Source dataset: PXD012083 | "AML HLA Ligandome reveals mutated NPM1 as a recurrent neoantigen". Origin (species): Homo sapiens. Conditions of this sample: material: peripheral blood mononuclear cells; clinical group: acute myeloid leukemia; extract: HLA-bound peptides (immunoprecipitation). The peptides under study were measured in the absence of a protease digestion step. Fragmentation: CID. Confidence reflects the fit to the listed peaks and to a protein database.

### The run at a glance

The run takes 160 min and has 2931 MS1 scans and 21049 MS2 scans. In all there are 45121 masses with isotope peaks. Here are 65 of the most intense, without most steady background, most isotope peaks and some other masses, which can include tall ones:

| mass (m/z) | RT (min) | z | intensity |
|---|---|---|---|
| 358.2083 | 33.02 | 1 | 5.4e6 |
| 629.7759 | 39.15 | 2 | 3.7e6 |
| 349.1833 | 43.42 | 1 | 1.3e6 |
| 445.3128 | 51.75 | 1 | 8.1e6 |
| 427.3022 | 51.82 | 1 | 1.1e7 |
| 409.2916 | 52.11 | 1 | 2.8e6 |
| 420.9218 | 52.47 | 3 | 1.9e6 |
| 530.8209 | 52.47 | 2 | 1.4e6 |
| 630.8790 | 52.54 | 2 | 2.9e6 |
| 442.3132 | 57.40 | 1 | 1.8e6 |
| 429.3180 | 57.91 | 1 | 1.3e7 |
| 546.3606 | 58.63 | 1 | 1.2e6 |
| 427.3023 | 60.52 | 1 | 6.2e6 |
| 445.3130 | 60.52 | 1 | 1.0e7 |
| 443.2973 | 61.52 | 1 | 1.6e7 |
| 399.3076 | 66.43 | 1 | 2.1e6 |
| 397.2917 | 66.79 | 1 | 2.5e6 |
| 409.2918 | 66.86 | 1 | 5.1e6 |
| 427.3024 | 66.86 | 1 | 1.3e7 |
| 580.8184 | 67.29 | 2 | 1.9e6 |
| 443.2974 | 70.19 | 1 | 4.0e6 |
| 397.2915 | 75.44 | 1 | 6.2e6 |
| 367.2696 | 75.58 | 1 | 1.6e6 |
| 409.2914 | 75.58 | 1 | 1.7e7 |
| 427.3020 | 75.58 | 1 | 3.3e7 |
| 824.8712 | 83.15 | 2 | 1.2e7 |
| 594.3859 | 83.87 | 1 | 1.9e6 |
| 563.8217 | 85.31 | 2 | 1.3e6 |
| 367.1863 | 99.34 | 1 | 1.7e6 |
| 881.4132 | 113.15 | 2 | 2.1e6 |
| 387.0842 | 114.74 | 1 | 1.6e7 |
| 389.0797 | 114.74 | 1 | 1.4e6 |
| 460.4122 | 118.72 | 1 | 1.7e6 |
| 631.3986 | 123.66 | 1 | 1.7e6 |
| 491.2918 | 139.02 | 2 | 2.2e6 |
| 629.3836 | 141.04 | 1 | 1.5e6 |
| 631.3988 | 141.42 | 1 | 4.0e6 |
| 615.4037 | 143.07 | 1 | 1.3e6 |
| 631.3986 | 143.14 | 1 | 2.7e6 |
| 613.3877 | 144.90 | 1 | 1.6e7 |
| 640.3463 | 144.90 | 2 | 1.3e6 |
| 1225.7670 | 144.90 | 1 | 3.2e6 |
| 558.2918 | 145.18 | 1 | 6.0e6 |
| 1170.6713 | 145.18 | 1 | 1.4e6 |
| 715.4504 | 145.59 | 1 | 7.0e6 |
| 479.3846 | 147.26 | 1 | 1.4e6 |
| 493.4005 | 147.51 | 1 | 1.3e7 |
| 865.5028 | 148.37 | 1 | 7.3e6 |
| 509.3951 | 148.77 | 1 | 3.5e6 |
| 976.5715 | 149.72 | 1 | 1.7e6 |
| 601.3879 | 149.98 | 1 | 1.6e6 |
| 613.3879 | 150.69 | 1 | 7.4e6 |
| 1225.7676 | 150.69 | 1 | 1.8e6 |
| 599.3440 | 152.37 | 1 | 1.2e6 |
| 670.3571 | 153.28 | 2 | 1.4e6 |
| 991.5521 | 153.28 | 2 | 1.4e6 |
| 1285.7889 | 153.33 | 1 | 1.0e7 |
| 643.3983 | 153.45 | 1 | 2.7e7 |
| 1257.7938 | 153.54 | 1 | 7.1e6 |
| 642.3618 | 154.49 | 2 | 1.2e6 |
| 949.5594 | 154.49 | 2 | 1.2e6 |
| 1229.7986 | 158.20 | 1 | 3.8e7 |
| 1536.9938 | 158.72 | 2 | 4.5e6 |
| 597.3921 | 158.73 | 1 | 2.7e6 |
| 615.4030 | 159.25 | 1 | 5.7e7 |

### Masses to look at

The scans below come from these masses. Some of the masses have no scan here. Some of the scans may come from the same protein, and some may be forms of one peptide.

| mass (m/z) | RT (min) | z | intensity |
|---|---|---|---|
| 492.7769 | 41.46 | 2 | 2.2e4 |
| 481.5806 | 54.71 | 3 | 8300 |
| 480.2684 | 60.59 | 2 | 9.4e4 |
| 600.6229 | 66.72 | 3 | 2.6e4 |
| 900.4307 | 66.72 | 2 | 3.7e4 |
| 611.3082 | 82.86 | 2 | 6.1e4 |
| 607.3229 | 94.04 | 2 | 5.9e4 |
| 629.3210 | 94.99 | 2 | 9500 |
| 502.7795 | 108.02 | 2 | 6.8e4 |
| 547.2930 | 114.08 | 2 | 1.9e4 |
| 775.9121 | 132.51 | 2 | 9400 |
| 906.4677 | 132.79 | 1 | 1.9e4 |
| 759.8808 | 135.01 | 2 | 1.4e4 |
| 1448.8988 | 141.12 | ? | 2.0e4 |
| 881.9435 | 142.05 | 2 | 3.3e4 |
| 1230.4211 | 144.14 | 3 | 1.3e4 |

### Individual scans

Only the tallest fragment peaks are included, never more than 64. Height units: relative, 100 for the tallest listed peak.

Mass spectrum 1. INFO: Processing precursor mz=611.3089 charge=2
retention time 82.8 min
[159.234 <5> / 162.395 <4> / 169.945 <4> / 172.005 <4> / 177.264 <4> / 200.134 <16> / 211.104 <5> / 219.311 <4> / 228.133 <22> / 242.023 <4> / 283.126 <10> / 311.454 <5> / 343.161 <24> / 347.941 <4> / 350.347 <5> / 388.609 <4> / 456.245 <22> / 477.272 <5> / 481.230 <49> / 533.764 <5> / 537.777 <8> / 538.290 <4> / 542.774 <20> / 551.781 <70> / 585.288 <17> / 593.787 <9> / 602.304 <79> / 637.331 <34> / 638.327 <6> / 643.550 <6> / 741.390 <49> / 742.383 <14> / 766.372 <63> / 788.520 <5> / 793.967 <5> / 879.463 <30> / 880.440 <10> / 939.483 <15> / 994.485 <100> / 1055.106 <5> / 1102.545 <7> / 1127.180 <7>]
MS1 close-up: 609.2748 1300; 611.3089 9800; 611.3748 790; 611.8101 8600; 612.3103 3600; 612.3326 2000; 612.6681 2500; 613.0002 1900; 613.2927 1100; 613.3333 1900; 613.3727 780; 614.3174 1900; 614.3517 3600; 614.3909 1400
Fragment assignments: 283.126: y2 | 481.230: y4 | 637.331: y5 | 766.372: y6 | 879.463: y7 | 994.485: y8 | 228.133: b2 | 343.161: b3 | 456.245: b4 | 585.288: b5 | 741.390: b6 | 939.483: b8 | 1102.545: b9 | 551.781: b9^2 | 211.104: b2-NH3 | 542.774: b9-H2O^2 | 602.304: parent-H2O^2
Candidates, best first:
1. NLDIERPTYT [99%]
Protein: Tubulin alpha-1B chain (TUBA1B, P68363) (or a close relative)

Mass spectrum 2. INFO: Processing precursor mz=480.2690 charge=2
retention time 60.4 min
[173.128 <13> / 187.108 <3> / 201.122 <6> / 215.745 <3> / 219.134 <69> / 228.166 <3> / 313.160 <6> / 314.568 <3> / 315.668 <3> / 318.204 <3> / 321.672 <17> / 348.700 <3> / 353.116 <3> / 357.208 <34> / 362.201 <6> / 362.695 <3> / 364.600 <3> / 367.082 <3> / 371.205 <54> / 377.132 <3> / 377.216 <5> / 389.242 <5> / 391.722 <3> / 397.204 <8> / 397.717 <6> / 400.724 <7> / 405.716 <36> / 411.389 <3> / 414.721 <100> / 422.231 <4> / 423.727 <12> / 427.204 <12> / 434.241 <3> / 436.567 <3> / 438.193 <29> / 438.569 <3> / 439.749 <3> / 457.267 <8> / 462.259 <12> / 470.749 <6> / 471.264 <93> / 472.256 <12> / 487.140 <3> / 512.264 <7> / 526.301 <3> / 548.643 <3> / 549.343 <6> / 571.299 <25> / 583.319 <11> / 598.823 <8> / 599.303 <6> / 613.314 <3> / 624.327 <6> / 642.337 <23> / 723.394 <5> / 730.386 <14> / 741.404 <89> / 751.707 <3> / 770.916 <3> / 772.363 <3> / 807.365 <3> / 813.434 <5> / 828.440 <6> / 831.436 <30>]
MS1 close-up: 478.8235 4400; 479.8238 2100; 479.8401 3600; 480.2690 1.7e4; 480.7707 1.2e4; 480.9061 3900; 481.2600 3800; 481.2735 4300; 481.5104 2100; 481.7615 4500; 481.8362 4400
Fragment assignments: 219.134: y2 | 318.204: y3 | 389.242: y4 | 526.301: y5 | 583.319: y6 | 730.386: y7 | 831.436: y8 | 377.216: b3 | 434.241: b4 | 571.299: b5 | 642.337: b6 | 321.672: b6^2 | 741.404: b7 | 371.205: b7^2 | 828.440: b8 | 414.721: b8^2 | 201.122: y2-H2O | 813.434: y8-H2O | 624.327: b6-H2O | 313.160: b6-NH3^2 | 723.394: b7-H2O | 362.201: b7-H2O^2 | 362.695: b7-NH3^2 | 405.716: b8-H2O^2 | 471.264: parent-H2O^2 | 187.108: internal VS
Candidates, best first:
1. KTFGHAVSL [99%]
Protein: Zinc finger protein Gfi-1b (GFI1B, Q5VTD9) (or a close relative)

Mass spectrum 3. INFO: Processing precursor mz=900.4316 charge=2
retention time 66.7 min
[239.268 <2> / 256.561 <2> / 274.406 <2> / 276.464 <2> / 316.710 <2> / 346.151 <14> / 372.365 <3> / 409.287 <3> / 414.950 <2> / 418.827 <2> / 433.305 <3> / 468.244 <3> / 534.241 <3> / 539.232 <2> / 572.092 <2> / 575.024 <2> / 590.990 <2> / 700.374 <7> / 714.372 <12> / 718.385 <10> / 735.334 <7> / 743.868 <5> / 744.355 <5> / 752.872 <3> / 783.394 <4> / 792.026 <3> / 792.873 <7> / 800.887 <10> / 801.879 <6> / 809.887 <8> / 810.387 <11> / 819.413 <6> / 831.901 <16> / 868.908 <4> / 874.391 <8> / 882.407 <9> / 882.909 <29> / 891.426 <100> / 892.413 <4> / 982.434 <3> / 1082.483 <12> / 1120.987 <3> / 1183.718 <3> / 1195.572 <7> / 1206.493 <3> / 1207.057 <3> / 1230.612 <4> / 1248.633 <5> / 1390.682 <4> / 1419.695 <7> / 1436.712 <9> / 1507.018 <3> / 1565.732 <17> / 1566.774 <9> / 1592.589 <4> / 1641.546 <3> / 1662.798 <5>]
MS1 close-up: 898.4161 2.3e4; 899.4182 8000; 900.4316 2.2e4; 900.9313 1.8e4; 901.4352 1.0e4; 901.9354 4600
Fragment assignments: 1082.483: y10 | 1195.572: y11 | 1436.712: y13 | 1565.732: y14 | 1662.798: y15 | 831.901: y15^2 | 718.385: b6 | 1248.633: b11 | 1390.682: b13 | 752.872: b14^2 | 809.887: b15^2 | 1419.695: y13-NH3 | 346.151: b3-H2O | 700.374: b6-H2O | 1230.612: b11-H2O | 743.868: b14-H2O^2 | 744.355: b14-NH3^2 | 800.887: b15-H2O^2 | 891.426: parent-H2O^2 | 468.244: internal PEQL | 810.387: b15^2 isotope
Candidates, best first:
1. HPEQLITGKEDAANNY [99%]
Protein: Tubulin alpha-1B chain (TUBA1B, P68363) (or a close relative)

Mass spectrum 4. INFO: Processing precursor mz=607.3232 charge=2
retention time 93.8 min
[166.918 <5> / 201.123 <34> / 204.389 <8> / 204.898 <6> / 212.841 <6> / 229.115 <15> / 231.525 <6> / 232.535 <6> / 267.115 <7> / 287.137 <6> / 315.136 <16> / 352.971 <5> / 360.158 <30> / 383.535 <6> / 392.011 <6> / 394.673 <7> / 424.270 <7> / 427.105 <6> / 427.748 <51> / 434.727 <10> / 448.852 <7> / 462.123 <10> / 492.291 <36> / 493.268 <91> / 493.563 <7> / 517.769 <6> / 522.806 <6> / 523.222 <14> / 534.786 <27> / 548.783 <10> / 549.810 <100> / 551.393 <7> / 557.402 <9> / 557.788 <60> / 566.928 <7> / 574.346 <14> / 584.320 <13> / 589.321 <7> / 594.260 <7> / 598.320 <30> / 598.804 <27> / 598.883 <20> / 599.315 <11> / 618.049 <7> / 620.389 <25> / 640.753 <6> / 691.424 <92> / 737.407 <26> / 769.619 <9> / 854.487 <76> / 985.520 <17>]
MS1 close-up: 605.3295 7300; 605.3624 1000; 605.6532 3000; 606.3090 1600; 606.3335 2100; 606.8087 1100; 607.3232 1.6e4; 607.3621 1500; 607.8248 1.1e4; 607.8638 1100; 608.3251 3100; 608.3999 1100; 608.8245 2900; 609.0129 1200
Fragment assignments: 492.291: y4 | 620.389: y5 | 691.424: y6 | 854.487: y7 | 427.748: y7^2 | 985.520: y8 | 493.268: y8^2 | 549.810: y9^2 | 229.115: b2 | 360.158: b3 | 523.222: b4 | 594.260: b5 | 548.783: b9^2 | 201.123: a2 | 598.320: parent-H2O^2 | 598.804: parent-NH3^2
Candidates, best first:
1. DLMYAKRAFV [99%]
Protein: Tubulin alpha-1B chain (TUBA1B, P68363) (or a close relative)

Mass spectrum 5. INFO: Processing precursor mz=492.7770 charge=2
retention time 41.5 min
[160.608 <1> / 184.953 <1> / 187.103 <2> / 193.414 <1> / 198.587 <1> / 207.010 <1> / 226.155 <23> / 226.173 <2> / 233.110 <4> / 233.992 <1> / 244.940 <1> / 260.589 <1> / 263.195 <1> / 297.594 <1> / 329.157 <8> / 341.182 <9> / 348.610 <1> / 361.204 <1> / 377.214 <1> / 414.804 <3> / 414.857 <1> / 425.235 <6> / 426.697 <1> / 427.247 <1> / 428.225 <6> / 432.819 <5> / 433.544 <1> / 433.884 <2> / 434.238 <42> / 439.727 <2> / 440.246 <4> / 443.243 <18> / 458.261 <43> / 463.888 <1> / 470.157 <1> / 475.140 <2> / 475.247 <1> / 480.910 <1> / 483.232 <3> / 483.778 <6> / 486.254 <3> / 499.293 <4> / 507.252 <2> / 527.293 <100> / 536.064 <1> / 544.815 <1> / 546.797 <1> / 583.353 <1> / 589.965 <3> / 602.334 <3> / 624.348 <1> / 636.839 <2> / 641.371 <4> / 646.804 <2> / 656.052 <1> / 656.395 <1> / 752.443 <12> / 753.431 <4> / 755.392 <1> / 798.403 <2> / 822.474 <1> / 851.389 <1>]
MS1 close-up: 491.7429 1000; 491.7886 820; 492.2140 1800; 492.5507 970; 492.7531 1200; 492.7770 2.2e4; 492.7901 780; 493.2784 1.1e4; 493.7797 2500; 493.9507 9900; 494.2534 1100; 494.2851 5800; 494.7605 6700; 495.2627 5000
Fragment assignments: 233.110: y2 | 361.204: y3 | 458.261: y4 | 656.395: y6 | 329.157: b3 | 428.225: b4 | 527.293: b5 | 624.348: b6 | 752.443: b7 | 434.238: b8^2 | 440.246: y4-H2O | 377.214: y7-H2O^2 | 425.235: b8-H2O^2 | 483.778: parent-H2O^2 | 226.155: internal PK | 341.182: internal PKD
Candidates, best first:
1. RGDVVPKDV [99%]
Protein: Tubulin alpha-1B chain (TUBA1B, P68363) (or a close relative)

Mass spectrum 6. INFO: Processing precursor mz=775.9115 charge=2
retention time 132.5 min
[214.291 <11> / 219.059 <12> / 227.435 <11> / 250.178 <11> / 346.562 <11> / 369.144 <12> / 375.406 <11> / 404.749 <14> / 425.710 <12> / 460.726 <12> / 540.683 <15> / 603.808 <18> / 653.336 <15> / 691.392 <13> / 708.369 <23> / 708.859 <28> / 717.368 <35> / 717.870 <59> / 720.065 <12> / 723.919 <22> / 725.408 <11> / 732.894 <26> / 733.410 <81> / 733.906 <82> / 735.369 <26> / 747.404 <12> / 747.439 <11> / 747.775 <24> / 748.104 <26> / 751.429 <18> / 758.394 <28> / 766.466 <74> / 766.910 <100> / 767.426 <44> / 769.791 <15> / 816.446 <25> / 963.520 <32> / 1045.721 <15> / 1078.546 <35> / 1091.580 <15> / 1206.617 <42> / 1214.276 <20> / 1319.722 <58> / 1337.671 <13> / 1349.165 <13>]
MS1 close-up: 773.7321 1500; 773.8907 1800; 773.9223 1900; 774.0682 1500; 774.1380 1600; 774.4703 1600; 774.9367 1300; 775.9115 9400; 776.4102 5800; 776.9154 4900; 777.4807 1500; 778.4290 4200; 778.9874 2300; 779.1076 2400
Fragment assignments: 735.369: y7 | 1091.580: y10 | 816.446: b8 | 963.520: b9 | 1078.546: b10 | 1206.617: b12 | 603.808: b12^2 | 717.368: b14^2 | 708.369: b14-H2O^2 | 708.859: b14-NH3^2 | 766.910: parent-H2O^2 | 717.870: b14^2 isotope
Candidates, best first:
1. SSITASLRFDGALNV [99%]
Protein: Tubulin alpha-1B chain (TUBA1B, P68363) (or a close relative)

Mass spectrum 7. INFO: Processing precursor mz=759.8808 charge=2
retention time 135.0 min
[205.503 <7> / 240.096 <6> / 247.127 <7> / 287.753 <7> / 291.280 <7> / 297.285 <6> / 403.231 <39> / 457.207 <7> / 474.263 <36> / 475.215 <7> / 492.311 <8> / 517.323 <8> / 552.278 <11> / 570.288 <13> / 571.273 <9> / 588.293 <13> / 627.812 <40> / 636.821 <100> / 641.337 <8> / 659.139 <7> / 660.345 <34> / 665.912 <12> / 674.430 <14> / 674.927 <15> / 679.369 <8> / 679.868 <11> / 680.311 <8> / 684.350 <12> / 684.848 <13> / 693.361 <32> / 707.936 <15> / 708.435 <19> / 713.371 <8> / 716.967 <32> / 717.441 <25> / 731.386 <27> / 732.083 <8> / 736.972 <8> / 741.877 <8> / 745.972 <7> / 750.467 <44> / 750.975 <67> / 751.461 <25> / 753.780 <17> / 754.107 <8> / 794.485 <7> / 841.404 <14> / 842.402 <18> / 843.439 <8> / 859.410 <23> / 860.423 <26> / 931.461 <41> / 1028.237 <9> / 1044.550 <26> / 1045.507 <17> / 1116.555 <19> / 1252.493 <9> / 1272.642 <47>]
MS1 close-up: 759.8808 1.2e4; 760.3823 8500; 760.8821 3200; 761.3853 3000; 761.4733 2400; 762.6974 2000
Fragment assignments: 247.127: y2 | 403.231: y3 | 474.263: y4 | 660.345: y5 | 731.386: y6 | 860.423: y7 | 931.461: y8 | 1044.550: y9 | 475.215: b5 | 588.293: b6 | 859.410: b9 | 1045.507: b10 | 1272.642: b12 | 636.821: b12^2 | 693.361: b13^2 | 713.371: y6-H2O | 457.207: b5-H2O | 570.288: b6-H2O | 571.273: b6-NH3 | 641.337: b7-H2O | 841.404: b9-H2O | 842.402: b9-NH3 | 627.812: b12-H2O^2 | 684.350: b13-H2O^2 | 684.848: b13-NH3^2
Candidates, best first:
1. SNTTAIAEAWARLD [99%]
Protein: Tubulin alpha-1B chain (TUBA1B, P68363) (or a close relative)

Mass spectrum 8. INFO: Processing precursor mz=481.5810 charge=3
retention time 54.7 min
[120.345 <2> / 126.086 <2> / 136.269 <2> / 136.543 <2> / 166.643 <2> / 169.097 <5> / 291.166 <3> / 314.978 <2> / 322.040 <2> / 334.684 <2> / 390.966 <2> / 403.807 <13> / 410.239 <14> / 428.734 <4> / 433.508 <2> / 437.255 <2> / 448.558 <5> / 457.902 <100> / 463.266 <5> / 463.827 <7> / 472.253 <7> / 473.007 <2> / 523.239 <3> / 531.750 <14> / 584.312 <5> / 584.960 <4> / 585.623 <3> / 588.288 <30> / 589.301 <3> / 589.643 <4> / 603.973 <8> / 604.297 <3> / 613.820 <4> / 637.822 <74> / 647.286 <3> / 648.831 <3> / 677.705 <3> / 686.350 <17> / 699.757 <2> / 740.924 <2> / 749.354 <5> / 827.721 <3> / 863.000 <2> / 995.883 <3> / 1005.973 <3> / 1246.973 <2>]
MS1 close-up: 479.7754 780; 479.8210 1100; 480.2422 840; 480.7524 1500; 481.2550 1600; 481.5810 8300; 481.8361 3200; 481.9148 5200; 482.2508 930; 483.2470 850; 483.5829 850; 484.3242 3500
Fragment assignments: 531.750: y9^2 | 588.288: y10^2 | 637.822: y11^2 | 686.350: y12^2 | 457.902: y12^3 | 169.097: b2 | 584.312: b11^2 | 648.831: b12^2 | 523.239: y9-NH3^2
Candidates, best first:
1. APVISAEKAYHEQ [99%]
Protein: Tubulin alpha-1B chain (TUBA1B, P68363) (or a close relative)

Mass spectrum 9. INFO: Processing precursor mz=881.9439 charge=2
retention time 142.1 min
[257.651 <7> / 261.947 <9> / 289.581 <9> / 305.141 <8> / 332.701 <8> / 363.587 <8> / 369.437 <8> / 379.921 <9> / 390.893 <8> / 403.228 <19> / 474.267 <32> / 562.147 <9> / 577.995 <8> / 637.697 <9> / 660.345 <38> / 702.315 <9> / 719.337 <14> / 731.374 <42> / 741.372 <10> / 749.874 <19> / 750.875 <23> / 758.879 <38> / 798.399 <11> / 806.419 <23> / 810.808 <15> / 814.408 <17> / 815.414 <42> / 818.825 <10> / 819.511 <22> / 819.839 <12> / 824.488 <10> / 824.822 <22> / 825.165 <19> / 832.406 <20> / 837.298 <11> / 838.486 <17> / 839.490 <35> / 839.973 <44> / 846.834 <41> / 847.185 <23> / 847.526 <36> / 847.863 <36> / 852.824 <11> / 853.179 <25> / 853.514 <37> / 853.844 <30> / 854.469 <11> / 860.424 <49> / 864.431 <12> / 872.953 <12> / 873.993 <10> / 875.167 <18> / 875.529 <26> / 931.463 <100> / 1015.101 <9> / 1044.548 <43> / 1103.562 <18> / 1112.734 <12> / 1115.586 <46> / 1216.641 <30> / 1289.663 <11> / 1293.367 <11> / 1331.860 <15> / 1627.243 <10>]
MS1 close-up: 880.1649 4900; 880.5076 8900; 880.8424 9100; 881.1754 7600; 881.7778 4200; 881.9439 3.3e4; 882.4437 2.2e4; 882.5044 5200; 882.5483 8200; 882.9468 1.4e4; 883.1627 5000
Against scan 7, this peptide measures about 244.13 Da heavier. Recurring here: scan 7's y3, y4, y5, y6, y7, y8 and y9. Moved by the same mass, divided by the ion's charge: scan 7's b5 to 719.337 (b7 here), b12^2 to 758.879 (b14^2 here), b13^2 to 815.414 (b15^2 here).
Fragment assignments: 403.228: y3 | 474.267: y4 | 660.345: y5 | 731.374: y6 | 860.424: y7 | 931.463: y8 | 1044.548: y9 | 1115.586: y10 | 1216.641: y11 | 719.337: b7 | 758.879: b14^2 | 815.414: b15^2 | 750.875: y14-H2O^2 | 702.315: b7-NH3 | 814.408: b8-H2O | 749.874: b14-H2O^2 | 806.419: b15-H2O^2
Candidates, best first:
1. MLSNTTAIAEAWARLD [99%]
Protein: Tubulin alpha-1B chain (TUBA1B, P68363) (or a close relative)

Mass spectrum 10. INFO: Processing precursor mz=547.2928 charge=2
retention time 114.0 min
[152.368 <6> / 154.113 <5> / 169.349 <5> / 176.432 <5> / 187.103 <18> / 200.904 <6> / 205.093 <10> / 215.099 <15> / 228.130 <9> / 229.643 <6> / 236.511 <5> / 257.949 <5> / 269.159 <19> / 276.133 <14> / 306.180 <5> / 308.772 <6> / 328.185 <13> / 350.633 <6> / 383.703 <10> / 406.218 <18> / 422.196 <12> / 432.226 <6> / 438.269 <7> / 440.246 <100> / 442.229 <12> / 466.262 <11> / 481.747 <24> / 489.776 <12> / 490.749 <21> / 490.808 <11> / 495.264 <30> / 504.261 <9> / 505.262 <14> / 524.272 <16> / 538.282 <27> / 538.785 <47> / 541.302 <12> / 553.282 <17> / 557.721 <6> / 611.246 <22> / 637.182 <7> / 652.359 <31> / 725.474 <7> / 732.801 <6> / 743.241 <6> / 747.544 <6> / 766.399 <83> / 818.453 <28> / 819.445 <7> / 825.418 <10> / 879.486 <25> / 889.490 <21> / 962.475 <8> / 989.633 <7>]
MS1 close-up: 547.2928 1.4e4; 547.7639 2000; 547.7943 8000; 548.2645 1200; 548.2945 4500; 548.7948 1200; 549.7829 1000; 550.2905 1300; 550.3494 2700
Fragment assignments: 269.159: y2 | 406.218: y3 | 553.282: y4 | 652.359: y5 | 766.399: y6 | 383.703: y6^2 | 879.486: y7 | 440.246: y7^2 | 489.776: y8^2 | 215.099: b2 | 328.185: b3 | 442.229: b4 | 541.302: b5 | 825.418: b7 | 962.475: b8 | 481.747: b8^2 | 524.272: b5-NH3 | 538.282: parent-H2O^2 | 538.785: parent-NH3^2
Candidates, best first:
1. DVINVFHHL [99%]
Protein: Cyclin-L1 (CCNL1, Q9UK58)

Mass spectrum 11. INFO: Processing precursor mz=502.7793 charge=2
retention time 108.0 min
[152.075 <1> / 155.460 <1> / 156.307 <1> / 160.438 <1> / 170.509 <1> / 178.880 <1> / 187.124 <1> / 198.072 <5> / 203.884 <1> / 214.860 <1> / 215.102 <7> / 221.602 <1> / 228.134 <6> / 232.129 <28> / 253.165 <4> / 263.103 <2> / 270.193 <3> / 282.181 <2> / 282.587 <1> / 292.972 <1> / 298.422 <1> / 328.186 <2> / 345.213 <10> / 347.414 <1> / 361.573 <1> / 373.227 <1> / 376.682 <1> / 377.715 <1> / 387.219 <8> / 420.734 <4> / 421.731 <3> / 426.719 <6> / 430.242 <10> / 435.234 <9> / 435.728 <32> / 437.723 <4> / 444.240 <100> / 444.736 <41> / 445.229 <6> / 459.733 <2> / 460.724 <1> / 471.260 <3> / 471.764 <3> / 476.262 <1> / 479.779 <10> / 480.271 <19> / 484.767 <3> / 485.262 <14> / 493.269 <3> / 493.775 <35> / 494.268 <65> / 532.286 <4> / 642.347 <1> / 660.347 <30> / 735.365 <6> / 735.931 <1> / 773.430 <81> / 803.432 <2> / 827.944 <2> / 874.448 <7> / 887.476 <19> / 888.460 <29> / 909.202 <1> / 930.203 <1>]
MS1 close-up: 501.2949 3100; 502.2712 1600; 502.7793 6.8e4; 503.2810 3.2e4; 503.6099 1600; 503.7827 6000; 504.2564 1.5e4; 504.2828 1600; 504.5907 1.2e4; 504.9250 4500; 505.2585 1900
Against scan 6, the neutral mass is about 546.26 Da lighter. The peaks in common include that scan's y7. Moved by the same mass, divided by the ion's charge: scan 6's b10 to 532.286 (b4 here), b12 to 660.347 (b6 here), b14^2 to 444.240 (b8^2 here).
Fragment assignments: 232.129: y2 | 345.213: y3 | 735.365: y7 | 270.193: b2 | 532.286: b4 | 660.347: b6 | 773.430: b7 | 387.219: b7^2 | 887.476: b8 | 444.240: b8^2 | 215.102: y2-NH3 | 328.186: y3-NH3 | 874.448: y8-NH3 | 437.723: y8-NH3^2 | 253.165: b2-NH3 | 435.234: b8-H2O^2 | 435.728: b8-NH3^2 | 493.775: parent-H2O^2 | 494.268: parent-NH3^2 | 228.134: internal LN | 263.103: internal FD
Candidates, best first:
1. LRFDGALNV [98%]
Protein: Tubulin alpha-1B chain (TUBA1B, P68363) (or a close relative)

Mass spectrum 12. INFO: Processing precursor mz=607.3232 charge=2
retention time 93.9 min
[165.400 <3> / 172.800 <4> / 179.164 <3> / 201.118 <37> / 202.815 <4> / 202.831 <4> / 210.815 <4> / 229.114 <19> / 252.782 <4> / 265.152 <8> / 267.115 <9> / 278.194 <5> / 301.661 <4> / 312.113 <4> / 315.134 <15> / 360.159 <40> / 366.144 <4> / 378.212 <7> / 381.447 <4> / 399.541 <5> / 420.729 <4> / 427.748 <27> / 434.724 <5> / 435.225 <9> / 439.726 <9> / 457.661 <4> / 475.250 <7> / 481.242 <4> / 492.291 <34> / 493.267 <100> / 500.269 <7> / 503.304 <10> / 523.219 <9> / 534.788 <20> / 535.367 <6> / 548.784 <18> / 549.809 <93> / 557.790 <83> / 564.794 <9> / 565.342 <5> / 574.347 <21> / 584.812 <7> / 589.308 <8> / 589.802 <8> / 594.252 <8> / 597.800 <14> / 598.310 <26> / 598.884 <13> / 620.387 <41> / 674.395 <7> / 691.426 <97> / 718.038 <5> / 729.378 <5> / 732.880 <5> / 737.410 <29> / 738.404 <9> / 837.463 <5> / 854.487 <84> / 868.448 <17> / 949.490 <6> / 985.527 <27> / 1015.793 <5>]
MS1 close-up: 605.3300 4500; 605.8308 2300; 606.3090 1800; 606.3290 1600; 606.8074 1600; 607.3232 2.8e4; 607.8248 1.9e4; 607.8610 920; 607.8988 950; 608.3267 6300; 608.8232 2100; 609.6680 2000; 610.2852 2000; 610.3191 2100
Same precursor as scan 4 and at about the same time. Recurring here: that scan's y4, y5, y6, y7, y7^2, y8, y8^2 and y9^2.
Fragment assignments: 265.152: y2 | 492.291: y4 | 620.387: y5 | 691.426: y6 | 854.487: y7 | 427.748: y7^2 | 985.527: y8 | 493.267: y8^2 | 549.809: y9^2 | 229.114: b2 | 360.159: b3 | 523.219: b4 | 594.252: b5 | 439.726: b7^2 | 949.490: b8 | 475.250: b8^2 | 548.784: b9^2 | 674.395: y6-NH3 | 837.463: y7-NH3 | 598.310: parent-H2O^2
Candidates, best first:
1. DLMYAKRAFV [99%]
Protein: Tubulin alpha-1B chain (TUBA1B, P68363) (or a close relative)

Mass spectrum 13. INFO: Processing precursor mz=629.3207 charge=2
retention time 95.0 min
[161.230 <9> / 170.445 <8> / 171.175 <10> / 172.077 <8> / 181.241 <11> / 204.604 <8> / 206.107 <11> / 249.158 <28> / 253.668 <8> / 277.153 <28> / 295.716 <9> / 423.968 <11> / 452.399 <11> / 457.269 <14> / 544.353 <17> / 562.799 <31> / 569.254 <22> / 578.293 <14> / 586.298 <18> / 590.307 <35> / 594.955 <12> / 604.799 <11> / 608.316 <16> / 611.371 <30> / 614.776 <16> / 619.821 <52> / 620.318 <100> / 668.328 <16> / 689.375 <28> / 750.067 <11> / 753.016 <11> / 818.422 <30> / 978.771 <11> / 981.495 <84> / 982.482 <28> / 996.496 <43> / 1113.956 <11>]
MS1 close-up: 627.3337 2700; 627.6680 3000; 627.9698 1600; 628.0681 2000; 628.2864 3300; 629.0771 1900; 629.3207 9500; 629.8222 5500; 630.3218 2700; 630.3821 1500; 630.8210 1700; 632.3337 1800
Fragment assignments: 590.307: y5 | 689.375: y6 | 818.422: y7 | 981.495: y8 | 277.153: b2 | 569.254: b4 | 668.328: b5 | 996.496: b8 | 562.799: b9^2 | 249.158: a2 | 620.318: parent-H2O^2
Candidates, best first:
1. YLYEVSQLKD [99%]
Protein: Cytosolic non-specific dipeptidase (CNDP2, Q96KP4)

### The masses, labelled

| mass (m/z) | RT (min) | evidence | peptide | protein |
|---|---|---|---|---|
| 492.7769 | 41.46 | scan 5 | RGDVVPKDV | TUBA1B (or a close relative) |
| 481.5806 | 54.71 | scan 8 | APVISAEKAYHEQ | TUBA1B (or a close relative) |
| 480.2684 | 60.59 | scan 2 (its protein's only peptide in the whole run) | KTFGHAVSL | GFI1B (or a close relative) (rests on one peptide) |
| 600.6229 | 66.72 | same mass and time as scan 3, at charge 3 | HPEQLITGKEDAANNY | TUBA1B (or a close relative) |
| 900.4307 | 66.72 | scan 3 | HPEQLITGKEDAANNY | TUBA1B (or a close relative) |
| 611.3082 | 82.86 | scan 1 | NLDIERPTYT | TUBA1B (or a close relative) |
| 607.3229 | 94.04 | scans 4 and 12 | DLMYAKRAFV | TUBA1B (or a close relative) |
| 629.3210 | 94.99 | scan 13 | YLYEVSQLKD | CNDP2 |
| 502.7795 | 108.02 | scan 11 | LRFDGALNV | TUBA1B (or a close relative) |
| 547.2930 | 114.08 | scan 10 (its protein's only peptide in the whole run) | DVINVFHHL | CCNL1 (rests on one peptide) |
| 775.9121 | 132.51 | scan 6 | SSITASLRFDGALNV | TUBA1B (or a close relative) |
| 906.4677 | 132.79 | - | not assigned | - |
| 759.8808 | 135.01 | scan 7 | SNTTAIAEAWARLD | TUBA1B (or a close relative) |
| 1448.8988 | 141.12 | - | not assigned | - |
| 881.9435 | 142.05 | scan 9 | MLSNTTAIAEAWARLD | TUBA1B (or a close relative) |
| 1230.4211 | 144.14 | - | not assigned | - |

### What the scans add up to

- Scans 1, 3, 4, 5, 6, 7, 8, 9, 11 and 12: 9 peptides of Tubulin alpha-1B chain (TUBA1B, P68363). These scans cover residues 88-103, 216-225, 236-250, 273-285, 320-328, 377-392 and 396-405 of its 451 residues. Each could also come from a close relative.